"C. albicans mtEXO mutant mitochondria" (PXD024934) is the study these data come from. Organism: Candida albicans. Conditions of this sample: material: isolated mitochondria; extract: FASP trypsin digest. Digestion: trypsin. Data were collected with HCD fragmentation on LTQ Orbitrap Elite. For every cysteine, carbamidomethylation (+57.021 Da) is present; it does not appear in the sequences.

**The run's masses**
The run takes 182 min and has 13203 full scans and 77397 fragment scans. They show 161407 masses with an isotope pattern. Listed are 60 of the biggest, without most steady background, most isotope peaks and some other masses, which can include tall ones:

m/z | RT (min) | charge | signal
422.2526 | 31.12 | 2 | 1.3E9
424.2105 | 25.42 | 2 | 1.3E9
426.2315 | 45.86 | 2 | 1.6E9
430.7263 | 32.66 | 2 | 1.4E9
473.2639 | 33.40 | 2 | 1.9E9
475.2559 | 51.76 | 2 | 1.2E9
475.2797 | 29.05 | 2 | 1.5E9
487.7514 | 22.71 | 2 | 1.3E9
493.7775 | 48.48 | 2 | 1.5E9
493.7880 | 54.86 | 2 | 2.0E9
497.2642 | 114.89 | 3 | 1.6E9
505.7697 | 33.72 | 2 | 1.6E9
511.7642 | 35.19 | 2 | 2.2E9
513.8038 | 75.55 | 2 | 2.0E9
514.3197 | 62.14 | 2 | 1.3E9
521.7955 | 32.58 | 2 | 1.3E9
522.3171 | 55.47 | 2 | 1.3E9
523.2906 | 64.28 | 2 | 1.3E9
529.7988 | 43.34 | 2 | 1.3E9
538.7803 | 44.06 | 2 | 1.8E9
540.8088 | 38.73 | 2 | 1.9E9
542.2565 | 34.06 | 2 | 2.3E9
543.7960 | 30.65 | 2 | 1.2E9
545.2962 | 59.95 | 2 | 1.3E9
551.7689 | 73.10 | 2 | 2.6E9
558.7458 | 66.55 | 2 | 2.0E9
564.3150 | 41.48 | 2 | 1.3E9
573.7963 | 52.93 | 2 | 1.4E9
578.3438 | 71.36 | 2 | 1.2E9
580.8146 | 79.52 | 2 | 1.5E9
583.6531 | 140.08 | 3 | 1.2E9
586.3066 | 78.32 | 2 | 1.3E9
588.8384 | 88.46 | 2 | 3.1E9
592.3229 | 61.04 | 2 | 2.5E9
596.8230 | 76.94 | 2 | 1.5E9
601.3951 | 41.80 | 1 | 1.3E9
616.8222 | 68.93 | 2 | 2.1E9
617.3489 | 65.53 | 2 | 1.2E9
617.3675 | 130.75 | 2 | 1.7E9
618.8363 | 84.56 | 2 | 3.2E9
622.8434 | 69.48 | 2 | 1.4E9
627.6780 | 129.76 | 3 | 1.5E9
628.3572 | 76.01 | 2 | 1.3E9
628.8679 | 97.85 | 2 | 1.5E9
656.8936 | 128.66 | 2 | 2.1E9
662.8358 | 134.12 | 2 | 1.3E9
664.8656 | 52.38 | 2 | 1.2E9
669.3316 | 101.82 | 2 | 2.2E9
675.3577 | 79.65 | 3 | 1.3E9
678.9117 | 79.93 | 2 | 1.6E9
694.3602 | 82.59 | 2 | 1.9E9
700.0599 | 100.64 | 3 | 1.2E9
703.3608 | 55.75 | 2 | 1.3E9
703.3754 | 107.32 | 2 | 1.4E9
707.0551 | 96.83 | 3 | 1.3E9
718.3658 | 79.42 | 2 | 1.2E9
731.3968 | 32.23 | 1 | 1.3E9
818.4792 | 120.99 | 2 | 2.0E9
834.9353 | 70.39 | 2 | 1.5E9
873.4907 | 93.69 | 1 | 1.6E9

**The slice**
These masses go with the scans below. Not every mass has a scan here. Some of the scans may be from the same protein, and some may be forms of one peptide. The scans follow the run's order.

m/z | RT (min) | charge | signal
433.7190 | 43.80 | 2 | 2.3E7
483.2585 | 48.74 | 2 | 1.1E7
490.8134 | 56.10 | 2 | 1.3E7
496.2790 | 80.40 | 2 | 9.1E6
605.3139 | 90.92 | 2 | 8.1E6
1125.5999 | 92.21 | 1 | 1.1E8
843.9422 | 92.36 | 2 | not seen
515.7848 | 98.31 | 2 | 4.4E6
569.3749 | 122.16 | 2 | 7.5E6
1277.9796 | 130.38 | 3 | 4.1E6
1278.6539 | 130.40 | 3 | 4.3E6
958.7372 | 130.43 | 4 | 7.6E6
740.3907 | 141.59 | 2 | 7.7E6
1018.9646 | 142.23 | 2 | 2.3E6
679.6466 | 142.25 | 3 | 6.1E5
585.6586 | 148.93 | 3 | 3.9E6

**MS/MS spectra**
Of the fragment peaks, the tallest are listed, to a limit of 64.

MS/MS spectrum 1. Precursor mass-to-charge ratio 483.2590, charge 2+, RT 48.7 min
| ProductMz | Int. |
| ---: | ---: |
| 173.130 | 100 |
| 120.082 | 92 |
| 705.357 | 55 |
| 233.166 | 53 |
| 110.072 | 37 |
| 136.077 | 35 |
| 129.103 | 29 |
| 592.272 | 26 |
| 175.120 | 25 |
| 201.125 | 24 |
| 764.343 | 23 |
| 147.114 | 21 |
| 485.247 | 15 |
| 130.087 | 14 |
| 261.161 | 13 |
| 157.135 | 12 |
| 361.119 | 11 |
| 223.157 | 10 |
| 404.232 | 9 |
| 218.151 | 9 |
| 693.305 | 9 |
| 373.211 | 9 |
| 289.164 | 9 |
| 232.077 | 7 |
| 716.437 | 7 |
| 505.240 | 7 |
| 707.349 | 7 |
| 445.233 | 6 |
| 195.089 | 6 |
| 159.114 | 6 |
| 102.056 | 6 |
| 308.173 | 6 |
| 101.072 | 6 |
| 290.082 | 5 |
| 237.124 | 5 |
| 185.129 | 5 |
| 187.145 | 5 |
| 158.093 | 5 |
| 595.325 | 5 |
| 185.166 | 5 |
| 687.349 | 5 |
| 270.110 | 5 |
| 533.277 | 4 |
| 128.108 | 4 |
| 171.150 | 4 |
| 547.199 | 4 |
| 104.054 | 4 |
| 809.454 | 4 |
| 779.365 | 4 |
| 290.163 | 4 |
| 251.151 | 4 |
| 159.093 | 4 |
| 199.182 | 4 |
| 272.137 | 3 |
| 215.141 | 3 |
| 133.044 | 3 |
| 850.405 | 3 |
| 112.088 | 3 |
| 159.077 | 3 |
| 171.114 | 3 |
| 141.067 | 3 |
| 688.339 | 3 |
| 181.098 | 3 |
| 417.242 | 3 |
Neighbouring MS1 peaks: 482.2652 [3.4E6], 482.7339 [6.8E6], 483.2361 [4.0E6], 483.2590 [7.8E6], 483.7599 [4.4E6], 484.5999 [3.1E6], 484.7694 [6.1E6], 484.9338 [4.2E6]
Ion assignments:
102.056 E immonium
112.088 R-NH3 immonium
120.082 F immonium
158.093 y1-NH3
175.120 y1
233.166 a2
261.161 b2
272.137 y2-NH3
289.164 y2
505.240 y4
592.272 y5
687.349 y6-H2O
705.357 y6
Candidates, best first:
1. FILSSENR (0.99)
From: GPI-anchored wall transfer protein 1 (GWT1, Q873N2)
Probably mixed in: SLACEWAK (2+), giving y1 147.114, b2 201.125, y2 218.151, y3 404.232, y4 533.277, y5 693.305, y6 764.343

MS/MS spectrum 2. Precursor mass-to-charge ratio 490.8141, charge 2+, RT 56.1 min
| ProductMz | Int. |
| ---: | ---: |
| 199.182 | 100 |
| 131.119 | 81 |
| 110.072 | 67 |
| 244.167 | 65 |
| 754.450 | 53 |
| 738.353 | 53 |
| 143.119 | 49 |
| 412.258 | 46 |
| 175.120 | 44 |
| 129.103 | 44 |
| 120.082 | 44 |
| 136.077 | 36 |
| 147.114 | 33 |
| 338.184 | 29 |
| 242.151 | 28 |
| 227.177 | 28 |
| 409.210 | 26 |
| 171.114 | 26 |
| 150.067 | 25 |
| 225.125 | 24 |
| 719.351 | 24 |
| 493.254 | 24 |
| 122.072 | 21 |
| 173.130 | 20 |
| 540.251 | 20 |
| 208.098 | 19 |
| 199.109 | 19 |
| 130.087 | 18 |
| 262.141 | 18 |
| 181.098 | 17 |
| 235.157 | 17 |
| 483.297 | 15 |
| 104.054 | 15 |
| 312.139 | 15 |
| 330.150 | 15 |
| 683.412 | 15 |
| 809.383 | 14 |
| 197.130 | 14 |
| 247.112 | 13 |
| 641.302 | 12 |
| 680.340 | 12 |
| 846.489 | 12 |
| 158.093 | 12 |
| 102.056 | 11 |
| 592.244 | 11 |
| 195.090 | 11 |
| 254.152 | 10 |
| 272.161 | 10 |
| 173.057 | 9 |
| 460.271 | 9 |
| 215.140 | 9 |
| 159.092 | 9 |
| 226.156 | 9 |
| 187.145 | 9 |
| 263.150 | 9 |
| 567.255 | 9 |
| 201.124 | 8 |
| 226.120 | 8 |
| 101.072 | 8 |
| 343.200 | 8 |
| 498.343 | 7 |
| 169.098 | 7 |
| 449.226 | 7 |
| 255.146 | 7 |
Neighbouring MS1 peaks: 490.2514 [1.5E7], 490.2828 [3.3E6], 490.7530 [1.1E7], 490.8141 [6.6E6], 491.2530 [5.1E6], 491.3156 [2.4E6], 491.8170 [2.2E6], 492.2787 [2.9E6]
Ion assignments:
129.103 y1-H2O
130.087 y1-NH3
147.114 y1
199.182 a2
226.156 y2-H2O
227.177 b2
242.151 y5 2+
244.167 y2
254.152 int. IAS-H2O
272.161 int. IAS
343.200 int. ASLA
412.258 y4
483.297 y5
683.412 y7
754.450 y8
Candidates, best first:
1. LIASLAPAPK (0.99)
From: Calcium permeable stress-gated cation channel 1 (CAALFM_C106270WA, A0A1D8PDS7)
Probably mixed in: LQPTMFDK (2+), giving y2 262.141, y3 409.210, y4 540.251, y5 641.302, y6 738.353

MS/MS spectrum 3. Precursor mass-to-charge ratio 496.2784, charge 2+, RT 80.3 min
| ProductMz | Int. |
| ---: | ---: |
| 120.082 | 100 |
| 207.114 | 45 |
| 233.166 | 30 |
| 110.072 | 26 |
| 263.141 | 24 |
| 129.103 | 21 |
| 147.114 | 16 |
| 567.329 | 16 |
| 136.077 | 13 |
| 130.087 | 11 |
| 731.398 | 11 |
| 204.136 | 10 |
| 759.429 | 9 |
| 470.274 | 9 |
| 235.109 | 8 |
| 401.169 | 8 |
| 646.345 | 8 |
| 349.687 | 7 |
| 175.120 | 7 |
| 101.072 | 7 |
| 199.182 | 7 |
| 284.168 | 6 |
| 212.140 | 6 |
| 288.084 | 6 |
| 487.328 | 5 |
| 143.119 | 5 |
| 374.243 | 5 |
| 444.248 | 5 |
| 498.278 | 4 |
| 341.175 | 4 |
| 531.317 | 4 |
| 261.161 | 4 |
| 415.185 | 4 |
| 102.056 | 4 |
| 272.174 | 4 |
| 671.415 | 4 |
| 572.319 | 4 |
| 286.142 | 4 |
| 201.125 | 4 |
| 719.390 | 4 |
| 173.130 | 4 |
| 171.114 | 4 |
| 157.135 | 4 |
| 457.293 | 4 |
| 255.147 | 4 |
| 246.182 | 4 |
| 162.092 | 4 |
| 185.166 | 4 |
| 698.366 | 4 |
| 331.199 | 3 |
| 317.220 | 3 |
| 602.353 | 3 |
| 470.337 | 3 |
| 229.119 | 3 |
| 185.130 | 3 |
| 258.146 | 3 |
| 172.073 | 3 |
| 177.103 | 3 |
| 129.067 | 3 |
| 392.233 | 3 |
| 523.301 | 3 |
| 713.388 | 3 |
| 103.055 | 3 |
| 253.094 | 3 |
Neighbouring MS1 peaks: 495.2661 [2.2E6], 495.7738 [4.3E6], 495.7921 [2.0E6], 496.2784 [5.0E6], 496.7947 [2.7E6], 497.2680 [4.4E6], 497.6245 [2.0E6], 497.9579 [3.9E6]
Ion assignments:
102.056 E immonium
120.082 F immonium
129.103 y1-H2O
130.087 y1-NH3
147.114 y1
204.136 y2
233.166 a2
261.161 b2
286.142 int. DLG
317.220 y3
374.243 y4
415.185 int. EDLG
487.328 y5
602.353 y6
713.388 y7-H2O
731.398 y7
Candidates, best first:
1. FIEDLGIGK (0.99)
From: Calcium permeable stress-gated cation channel 1 (CAALFM_C106270WA, A0A1D8PDS7)

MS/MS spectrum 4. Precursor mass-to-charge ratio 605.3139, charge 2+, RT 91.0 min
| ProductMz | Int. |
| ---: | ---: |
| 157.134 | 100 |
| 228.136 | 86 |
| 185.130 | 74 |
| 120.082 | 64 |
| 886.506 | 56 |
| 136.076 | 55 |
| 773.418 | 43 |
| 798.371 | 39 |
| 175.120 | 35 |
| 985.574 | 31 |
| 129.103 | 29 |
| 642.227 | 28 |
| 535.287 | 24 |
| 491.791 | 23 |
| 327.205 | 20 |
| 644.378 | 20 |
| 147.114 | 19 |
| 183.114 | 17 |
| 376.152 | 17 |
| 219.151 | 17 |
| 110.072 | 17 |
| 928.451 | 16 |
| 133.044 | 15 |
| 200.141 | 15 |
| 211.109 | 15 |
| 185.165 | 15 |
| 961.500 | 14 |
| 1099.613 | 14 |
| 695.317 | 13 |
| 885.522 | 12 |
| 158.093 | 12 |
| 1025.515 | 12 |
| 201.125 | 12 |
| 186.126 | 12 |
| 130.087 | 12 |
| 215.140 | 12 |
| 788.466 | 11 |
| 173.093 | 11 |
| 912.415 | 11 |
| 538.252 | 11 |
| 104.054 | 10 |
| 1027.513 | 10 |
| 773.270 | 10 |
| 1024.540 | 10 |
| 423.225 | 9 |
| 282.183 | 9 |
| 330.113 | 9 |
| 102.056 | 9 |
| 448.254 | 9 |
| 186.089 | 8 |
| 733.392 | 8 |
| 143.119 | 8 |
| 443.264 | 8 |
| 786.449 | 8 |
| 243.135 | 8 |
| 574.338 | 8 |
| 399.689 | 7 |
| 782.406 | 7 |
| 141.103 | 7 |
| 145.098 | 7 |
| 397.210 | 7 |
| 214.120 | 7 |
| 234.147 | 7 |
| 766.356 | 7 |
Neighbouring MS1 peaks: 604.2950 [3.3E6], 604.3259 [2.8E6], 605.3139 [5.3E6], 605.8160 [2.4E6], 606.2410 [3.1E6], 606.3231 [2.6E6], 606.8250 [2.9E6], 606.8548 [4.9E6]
Ion assignments:
102.056 E immonium
120.082 F immonium
129.103 y1-H2O
130.087 y1-NH3
136.076 Y immonium
147.114 y1
157.134 a2
185.130 b2
376.152 int. PYD
399.689 y6 2+
423.225 y3
538.252 y4
798.371 y6
912.415 y7
Candidates, best first:
1. AILNPYDFEK (0.99)
From: Calcium permeable stress-gated cation channel 1 (CAALFM_C106270WA, A0A1D8PDS7)

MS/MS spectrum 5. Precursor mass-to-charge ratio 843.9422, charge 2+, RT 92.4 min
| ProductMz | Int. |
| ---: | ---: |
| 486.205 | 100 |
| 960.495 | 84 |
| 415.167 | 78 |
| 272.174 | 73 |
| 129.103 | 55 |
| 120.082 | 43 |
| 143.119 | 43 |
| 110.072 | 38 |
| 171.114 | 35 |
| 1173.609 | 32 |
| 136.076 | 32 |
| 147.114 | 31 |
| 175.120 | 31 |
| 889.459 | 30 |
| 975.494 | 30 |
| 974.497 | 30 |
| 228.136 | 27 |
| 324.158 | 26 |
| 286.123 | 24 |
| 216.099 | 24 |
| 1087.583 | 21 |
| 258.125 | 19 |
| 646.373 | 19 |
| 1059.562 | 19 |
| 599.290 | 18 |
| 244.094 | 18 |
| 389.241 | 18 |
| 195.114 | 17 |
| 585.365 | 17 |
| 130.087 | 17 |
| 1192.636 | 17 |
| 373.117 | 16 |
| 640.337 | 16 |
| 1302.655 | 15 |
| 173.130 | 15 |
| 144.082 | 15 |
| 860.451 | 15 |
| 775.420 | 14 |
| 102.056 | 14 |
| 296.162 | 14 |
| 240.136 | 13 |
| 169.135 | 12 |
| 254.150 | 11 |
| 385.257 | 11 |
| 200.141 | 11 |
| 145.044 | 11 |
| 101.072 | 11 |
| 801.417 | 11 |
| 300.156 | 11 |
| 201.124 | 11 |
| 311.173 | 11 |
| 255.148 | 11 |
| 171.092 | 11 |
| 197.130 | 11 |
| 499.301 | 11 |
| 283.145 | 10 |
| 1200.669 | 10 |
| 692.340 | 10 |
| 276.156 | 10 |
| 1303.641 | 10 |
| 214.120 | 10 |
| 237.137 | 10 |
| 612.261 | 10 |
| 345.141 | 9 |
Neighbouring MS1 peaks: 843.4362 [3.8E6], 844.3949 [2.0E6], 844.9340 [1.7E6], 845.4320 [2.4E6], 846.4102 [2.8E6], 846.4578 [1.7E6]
Ion assignments: nothing assigned
Candidates, best first: unknown

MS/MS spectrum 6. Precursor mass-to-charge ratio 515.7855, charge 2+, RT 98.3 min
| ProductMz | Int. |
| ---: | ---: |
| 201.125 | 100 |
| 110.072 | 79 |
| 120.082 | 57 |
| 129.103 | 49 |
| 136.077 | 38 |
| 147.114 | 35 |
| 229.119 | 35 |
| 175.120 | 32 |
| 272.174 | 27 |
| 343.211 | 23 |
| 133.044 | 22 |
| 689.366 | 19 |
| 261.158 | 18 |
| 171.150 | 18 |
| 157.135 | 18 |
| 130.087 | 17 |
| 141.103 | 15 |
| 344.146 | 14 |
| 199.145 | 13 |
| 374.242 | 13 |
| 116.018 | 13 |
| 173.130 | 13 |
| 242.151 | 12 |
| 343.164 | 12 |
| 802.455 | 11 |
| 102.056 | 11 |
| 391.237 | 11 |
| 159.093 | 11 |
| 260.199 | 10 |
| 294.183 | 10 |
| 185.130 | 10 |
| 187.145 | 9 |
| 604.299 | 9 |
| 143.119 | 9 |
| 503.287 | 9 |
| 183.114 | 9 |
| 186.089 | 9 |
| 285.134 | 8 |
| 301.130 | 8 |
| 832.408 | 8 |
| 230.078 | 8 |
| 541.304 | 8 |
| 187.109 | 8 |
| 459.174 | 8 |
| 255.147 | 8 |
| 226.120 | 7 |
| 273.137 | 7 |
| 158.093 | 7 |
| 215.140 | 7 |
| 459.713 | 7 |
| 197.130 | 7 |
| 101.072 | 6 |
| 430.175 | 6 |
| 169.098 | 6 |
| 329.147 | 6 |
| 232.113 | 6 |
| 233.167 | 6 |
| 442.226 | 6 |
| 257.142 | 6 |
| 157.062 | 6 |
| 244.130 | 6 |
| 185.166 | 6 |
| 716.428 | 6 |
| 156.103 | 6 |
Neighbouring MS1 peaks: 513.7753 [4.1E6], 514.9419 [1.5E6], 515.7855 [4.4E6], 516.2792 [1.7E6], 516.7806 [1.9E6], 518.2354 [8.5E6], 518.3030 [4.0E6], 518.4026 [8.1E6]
Ion assignments:
102.056 E immonium
129.103 y1-H2O
130.087 y1-NH3
147.114 y1
159.093 W immonium
201.125 a2
229.119 b2
260.199 y2
374.242 y3
430.175 int. WEN
503.287 y4
689.366 y5
802.455 y6
Candidates, best first:
1. DIIWENLK (0.99)
From: Calcium permeable stress-gated cation channel 1 (CAALFM_C106270WA, A0A1D8PDS7)

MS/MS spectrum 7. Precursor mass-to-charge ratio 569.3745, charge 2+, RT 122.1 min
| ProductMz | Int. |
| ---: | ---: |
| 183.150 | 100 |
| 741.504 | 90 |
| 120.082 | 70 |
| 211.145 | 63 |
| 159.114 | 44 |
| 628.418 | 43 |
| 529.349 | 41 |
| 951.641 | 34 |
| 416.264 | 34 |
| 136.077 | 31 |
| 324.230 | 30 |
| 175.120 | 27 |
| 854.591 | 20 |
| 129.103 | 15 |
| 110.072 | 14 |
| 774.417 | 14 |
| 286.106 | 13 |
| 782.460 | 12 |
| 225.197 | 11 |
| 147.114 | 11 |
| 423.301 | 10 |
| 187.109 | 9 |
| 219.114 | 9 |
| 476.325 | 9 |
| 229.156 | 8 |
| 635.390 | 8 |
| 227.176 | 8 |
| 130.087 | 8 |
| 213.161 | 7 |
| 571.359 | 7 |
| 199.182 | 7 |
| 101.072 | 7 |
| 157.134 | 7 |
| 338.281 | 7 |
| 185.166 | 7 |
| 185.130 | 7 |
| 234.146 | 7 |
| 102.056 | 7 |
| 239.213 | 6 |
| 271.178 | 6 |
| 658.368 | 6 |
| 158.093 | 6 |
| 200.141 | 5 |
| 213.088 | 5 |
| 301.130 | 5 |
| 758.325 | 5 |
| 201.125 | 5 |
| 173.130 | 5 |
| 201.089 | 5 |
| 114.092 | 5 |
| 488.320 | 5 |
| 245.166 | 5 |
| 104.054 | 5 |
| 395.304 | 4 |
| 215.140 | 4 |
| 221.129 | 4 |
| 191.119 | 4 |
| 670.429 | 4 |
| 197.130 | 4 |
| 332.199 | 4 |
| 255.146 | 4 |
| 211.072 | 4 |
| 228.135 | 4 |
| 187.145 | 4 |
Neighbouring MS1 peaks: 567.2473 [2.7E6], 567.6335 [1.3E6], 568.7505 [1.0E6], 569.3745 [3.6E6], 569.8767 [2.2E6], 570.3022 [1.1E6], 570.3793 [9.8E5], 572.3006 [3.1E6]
Ion assignments:
158.093 y1-NH3
159.114 a2
175.120 y1
187.109 b2
271.178 y2-NH3
324.230 int. PIL
416.264 y4
423.301 int. VPIL
476.325 y9 2+
529.349 y5
628.418 y6
741.504 y7
854.591 y8
951.641 y9
Candidates, best first:
1. SVPILVLGAIR (0.99)
From: GPI-anchored wall transfer protein 1 (GWT1, Q873N2)

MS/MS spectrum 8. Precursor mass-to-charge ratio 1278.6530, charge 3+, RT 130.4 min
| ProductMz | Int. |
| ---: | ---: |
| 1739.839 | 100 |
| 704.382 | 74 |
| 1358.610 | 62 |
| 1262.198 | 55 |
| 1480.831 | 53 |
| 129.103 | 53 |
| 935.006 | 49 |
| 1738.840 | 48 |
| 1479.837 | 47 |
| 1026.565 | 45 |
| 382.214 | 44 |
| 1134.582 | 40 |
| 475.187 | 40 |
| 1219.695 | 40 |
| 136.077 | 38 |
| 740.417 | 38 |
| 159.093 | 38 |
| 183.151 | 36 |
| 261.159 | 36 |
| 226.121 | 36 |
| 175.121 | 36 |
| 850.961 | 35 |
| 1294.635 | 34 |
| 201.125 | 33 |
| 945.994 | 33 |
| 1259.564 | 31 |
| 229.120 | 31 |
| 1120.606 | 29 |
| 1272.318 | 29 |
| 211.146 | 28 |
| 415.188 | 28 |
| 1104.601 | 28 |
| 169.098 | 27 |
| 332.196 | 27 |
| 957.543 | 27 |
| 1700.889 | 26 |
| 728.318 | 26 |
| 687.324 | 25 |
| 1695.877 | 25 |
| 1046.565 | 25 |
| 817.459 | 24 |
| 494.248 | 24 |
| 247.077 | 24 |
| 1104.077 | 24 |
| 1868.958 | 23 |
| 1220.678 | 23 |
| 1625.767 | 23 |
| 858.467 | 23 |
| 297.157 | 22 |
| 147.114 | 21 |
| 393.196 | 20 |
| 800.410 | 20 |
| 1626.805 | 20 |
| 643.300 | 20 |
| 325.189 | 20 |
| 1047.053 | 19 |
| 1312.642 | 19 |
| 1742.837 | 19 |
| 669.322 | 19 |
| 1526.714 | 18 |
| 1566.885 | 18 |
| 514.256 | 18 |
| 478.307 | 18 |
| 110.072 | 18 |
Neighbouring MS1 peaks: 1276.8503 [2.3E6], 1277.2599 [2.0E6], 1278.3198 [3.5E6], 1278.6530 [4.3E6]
Ion assignments:
110.072 H immonium
129.103 y1-H2O
136.077 Y immonium
147.114 y1
159.093 W immonium
247.077 b2
261.159 y2
325.189 int. NPI
332.196 y3
382.214 int. PAVN
475.187 b4
740.417 y13 2+
1026.565 y9
1046.565 y18 2+
1259.564 b10
1358.610 b11
1479.837 y13
1480.831 y13 iso1
1526.714 b13
1625.767 b14
1695.877 y15
1739.839 b15
Candidates, best first:
1. MDIDIYNQHEVPAVNPIWSEPLDKPQLNELANK as its M+3 isotope (0.85)
From: Calcium permeable stress-gated cation channel 1 (CAALFM_C106270WA, A0A1D8PDS7)

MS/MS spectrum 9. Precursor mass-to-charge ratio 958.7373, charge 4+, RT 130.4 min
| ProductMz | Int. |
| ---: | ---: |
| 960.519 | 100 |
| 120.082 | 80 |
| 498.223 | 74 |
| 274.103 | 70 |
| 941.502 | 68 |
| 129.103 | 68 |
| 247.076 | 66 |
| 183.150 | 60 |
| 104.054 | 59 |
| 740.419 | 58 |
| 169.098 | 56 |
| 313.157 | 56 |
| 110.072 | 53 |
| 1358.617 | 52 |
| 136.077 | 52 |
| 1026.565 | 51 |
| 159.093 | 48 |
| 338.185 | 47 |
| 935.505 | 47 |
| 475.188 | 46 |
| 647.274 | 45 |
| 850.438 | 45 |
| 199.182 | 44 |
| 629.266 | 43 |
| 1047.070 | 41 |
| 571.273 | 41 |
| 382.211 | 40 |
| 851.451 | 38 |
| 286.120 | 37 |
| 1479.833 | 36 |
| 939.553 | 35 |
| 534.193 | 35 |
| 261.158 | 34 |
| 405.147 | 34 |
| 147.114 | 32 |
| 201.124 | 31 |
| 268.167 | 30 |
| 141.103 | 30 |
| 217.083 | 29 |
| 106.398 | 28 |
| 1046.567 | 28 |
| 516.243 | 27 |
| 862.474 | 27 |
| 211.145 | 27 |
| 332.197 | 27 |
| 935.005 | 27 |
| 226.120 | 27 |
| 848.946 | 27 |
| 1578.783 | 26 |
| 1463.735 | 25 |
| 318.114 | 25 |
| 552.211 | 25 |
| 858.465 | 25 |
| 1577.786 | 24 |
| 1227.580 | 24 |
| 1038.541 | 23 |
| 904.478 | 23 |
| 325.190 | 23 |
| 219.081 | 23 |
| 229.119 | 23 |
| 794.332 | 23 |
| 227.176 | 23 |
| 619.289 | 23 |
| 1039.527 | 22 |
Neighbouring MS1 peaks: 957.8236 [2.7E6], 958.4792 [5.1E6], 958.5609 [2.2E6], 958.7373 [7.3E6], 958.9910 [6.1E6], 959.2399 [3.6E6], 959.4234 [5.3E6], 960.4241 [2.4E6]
Ion assignments:
104.054 M immonium
110.072 H immonium
129.103 y1-H2O
136.077 Y immonium
147.114 y1
159.093 W immonium
219.081 a2
247.076 b2
261.158 y2
268.167 int. VPA
325.190 int. NPI
332.197 y3
382.211 int. PAVN
475.188 b4
740.419 y13 2+
941.502 y16 2+
1026.565 y9
1046.567 y18 2+
1047.070 y18 2+ iso1
1358.617 b11
1479.833 y13
Candidates, best first:
1. MDIDIYNQHEVPAVNPIWSEPLDKPQLNELANK as its M+1 isotope (0.85)
From: Calcium permeable stress-gated cation channel 1 (CAALFM_C106270WA, A0A1D8PDS7)

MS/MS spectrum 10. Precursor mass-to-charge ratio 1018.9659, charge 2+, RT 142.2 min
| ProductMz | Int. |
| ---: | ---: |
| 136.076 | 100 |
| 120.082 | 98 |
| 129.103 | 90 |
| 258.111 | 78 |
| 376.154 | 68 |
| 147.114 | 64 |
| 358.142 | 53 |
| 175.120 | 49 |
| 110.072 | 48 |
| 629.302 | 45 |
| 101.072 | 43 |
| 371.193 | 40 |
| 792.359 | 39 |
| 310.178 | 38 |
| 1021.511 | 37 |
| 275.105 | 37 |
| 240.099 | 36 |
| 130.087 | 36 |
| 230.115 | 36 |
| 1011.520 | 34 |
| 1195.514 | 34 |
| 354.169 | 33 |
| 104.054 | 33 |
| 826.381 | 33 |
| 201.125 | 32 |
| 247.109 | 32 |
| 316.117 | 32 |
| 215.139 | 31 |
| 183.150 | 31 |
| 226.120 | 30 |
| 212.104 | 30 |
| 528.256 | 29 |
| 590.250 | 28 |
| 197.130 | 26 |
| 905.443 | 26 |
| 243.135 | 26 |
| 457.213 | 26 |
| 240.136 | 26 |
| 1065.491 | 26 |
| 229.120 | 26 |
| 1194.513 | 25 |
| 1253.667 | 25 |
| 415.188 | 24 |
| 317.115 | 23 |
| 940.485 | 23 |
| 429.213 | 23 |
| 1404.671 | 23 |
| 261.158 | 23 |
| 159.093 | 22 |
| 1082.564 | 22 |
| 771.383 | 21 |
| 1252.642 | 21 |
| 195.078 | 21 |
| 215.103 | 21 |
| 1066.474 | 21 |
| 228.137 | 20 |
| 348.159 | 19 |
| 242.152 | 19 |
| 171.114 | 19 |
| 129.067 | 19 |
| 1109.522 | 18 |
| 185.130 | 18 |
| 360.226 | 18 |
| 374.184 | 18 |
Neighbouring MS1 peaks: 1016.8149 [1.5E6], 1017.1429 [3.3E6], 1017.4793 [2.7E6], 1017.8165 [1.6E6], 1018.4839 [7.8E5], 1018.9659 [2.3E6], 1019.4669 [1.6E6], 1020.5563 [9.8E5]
Ion assignments:
101.072 a1
104.054 M immonium
129.103 y1-H2O
130.087 y1-NH3
136.076 Y immonium
147.114 y1
230.115 a2
240.099 b2-H2O
258.111 b2
310.178 y2
354.169 b3-NH3
371.193 b3
528.256 y4
629.302 y5
792.359 y6
826.381 b7-NH3
905.443 y7
1065.491 y8
1194.513 y9
1195.514 y9 iso1
Candidates, best first:
1. QELMNNLECIYTSMYK (0.99)
From: Calcium permeable stress-gated cation channel 1 (CAALFM_C106270WA, A0A1D8PDS7)

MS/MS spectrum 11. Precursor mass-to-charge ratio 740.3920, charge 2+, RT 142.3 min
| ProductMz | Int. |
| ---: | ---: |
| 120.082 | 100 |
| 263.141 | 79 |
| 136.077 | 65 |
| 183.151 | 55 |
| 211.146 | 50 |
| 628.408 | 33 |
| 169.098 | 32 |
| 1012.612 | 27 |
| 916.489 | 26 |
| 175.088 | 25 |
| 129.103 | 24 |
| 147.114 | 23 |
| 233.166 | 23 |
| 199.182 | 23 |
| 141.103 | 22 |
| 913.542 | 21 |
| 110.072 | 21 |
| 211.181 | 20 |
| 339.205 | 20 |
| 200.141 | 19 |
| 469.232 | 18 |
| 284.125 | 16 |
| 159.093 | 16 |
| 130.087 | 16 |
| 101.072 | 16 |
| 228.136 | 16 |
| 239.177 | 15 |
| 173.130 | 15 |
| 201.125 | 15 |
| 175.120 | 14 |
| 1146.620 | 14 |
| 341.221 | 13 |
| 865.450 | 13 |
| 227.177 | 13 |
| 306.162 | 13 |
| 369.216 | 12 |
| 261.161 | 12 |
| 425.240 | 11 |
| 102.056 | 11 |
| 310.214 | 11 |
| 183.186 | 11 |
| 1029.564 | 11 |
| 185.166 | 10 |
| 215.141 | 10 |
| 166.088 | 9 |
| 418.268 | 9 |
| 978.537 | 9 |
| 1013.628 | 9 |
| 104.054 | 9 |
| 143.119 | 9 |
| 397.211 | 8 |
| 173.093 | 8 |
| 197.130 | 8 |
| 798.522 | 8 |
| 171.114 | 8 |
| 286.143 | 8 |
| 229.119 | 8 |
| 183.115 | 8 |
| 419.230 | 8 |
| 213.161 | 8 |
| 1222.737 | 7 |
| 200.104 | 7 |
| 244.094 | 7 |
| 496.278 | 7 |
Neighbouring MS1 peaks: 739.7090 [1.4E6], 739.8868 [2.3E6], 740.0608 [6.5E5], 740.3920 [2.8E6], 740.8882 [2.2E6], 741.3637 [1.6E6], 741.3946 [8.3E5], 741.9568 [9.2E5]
Ion assignments:
101.072 Q immonium
102.056 E immonium
120.082 F immonium
129.103 y1-H2O
130.087 y1-NH3
147.114 y1
159.093 W immonium
306.162 a2
419.230 y4
865.450 y8
978.537 y9
1146.620 y11
Candidates, best first:
1. FWPALGEFIGQSK (0.90)
From: Calcium permeable stress-gated cation channel 1 (CAALFM_C106270WA, A0A1D8PDS7)

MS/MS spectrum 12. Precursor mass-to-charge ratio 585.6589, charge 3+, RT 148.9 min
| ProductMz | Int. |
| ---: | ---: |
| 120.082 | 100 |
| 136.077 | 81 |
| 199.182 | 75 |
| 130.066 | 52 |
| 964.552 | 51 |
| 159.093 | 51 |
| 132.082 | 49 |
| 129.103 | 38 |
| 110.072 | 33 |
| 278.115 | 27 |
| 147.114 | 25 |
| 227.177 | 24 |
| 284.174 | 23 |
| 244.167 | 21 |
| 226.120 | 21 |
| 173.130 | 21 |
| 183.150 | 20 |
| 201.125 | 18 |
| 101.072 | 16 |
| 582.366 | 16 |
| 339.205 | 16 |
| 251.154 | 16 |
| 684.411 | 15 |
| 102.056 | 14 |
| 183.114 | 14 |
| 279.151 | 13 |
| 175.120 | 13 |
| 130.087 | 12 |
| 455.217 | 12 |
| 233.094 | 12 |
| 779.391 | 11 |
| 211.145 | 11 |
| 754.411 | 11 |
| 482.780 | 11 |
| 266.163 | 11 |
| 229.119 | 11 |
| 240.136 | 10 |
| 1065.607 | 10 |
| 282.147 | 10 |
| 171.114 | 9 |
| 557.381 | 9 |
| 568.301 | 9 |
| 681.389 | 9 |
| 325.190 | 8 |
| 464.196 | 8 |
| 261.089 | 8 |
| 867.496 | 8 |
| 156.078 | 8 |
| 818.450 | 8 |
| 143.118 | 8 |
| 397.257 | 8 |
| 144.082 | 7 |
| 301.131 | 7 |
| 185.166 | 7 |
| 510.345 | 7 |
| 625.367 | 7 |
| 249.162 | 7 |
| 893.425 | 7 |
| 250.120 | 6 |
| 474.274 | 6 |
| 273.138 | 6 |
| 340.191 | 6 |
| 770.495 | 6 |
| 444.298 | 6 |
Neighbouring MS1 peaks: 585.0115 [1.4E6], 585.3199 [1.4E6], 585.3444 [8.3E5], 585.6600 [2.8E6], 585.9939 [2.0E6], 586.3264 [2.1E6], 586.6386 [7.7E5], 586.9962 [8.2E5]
Ion assignments:
102.056 E immonium
110.072 H immonium
129.103 y1-H2O
130.087 y1-NH3
136.077 Y immonium
147.114 y1
159.093 W immonium
199.182 a2
227.177 b2
266.163 y2-H2O
284.174 y2
340.191 int. PLE
397.257 y3
455.217 int. PLED
464.196 int. YNW
474.274 y8-NH3 2+
482.780 y8 2+
510.345 y4
568.301 int. PLEDL
625.367 y5
681.389 int. PLEDLL
754.411 y6
867.496 y7
964.552 y8
1065.607 y9
Candidates, best first:
1. LIYNWTPLEDLLHK (0.99)
From: Calcium permeable stress-gated cation channel 1 (CAALFM_C106270WA, A0A1D8PDS7)

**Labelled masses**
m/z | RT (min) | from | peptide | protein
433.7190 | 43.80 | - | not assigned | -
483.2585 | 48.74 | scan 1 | FILSSENR | GWT1
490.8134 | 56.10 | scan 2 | LIASLAPAPK | Calcium permeable stress-gated cation channel 1 (A0A1D8PDS7)
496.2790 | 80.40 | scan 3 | FIEDLGIGK | Calcium permeable stress-gated cation channel 1 (A0A1D8PDS7)
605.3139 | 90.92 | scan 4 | AILNPYDFEK | Calcium permeable stress-gated cation channel 1 (A0A1D8PDS7)
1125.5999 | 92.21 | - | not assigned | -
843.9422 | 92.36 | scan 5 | not assigned | -
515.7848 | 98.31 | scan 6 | DIIWENLK | Calcium permeable stress-gated cation channel 1 (A0A1D8PDS7)
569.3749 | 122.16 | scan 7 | SVPILVLGAIR | GWT1
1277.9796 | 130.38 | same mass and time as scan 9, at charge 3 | MDIDIYNQHEVPAVNPIWSEPLDKPQLNELANK as its M+1 isotope | Calcium permeable stress-gated cation channel 1 (A0A1D8PDS7)
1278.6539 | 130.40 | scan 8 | MDIDIYNQHEVPAVNPIWSEPLDKPQLNELANK as its M+3 isotope | Calcium permeable stress-gated cation channel 1 (A0A1D8PDS7)
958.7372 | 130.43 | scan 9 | MDIDIYNQHEVPAVNPIWSEPLDKPQLNELANK as its M+1 isotope | Calcium permeable stress-gated cation channel 1 (A0A1D8PDS7)
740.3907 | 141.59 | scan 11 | FWPALGEFIGQSK | Calcium permeable stress-gated cation channel 1 (A0A1D8PDS7)
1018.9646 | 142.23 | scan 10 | QELMNNLECIYTSMYK | Calcium permeable stress-gated cation channel 1 (A0A1D8PDS7)
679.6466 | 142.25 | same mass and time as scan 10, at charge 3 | QELMNNLECIYTSMYK | Calcium permeable stress-gated cation channel 1 (A0A1D8PDS7)
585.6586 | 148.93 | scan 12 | LIYNWTPLEDLLHK | Calcium permeable stress-gated cation channel 1 (A0A1D8PDS7)

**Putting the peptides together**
- Scans 1 and 7: 2 peptides of GPI-anchored wall transfer protein 1 (GWT1, Q873N2). These scans cover residues 203-213 and 281-288 of its 485 residues.
- Scans 2, 3, 4, 6, 8, 9, 10, 11 and 12: 8 peptides of Calcium permeable stress-gated cation channel 1 (CAALFM_C106270WA, A0A1D8PDS7). These scans cover residues 243-251, 257-270, 272-320, 385-402, 445-457 and 730-739 of its 913 residues.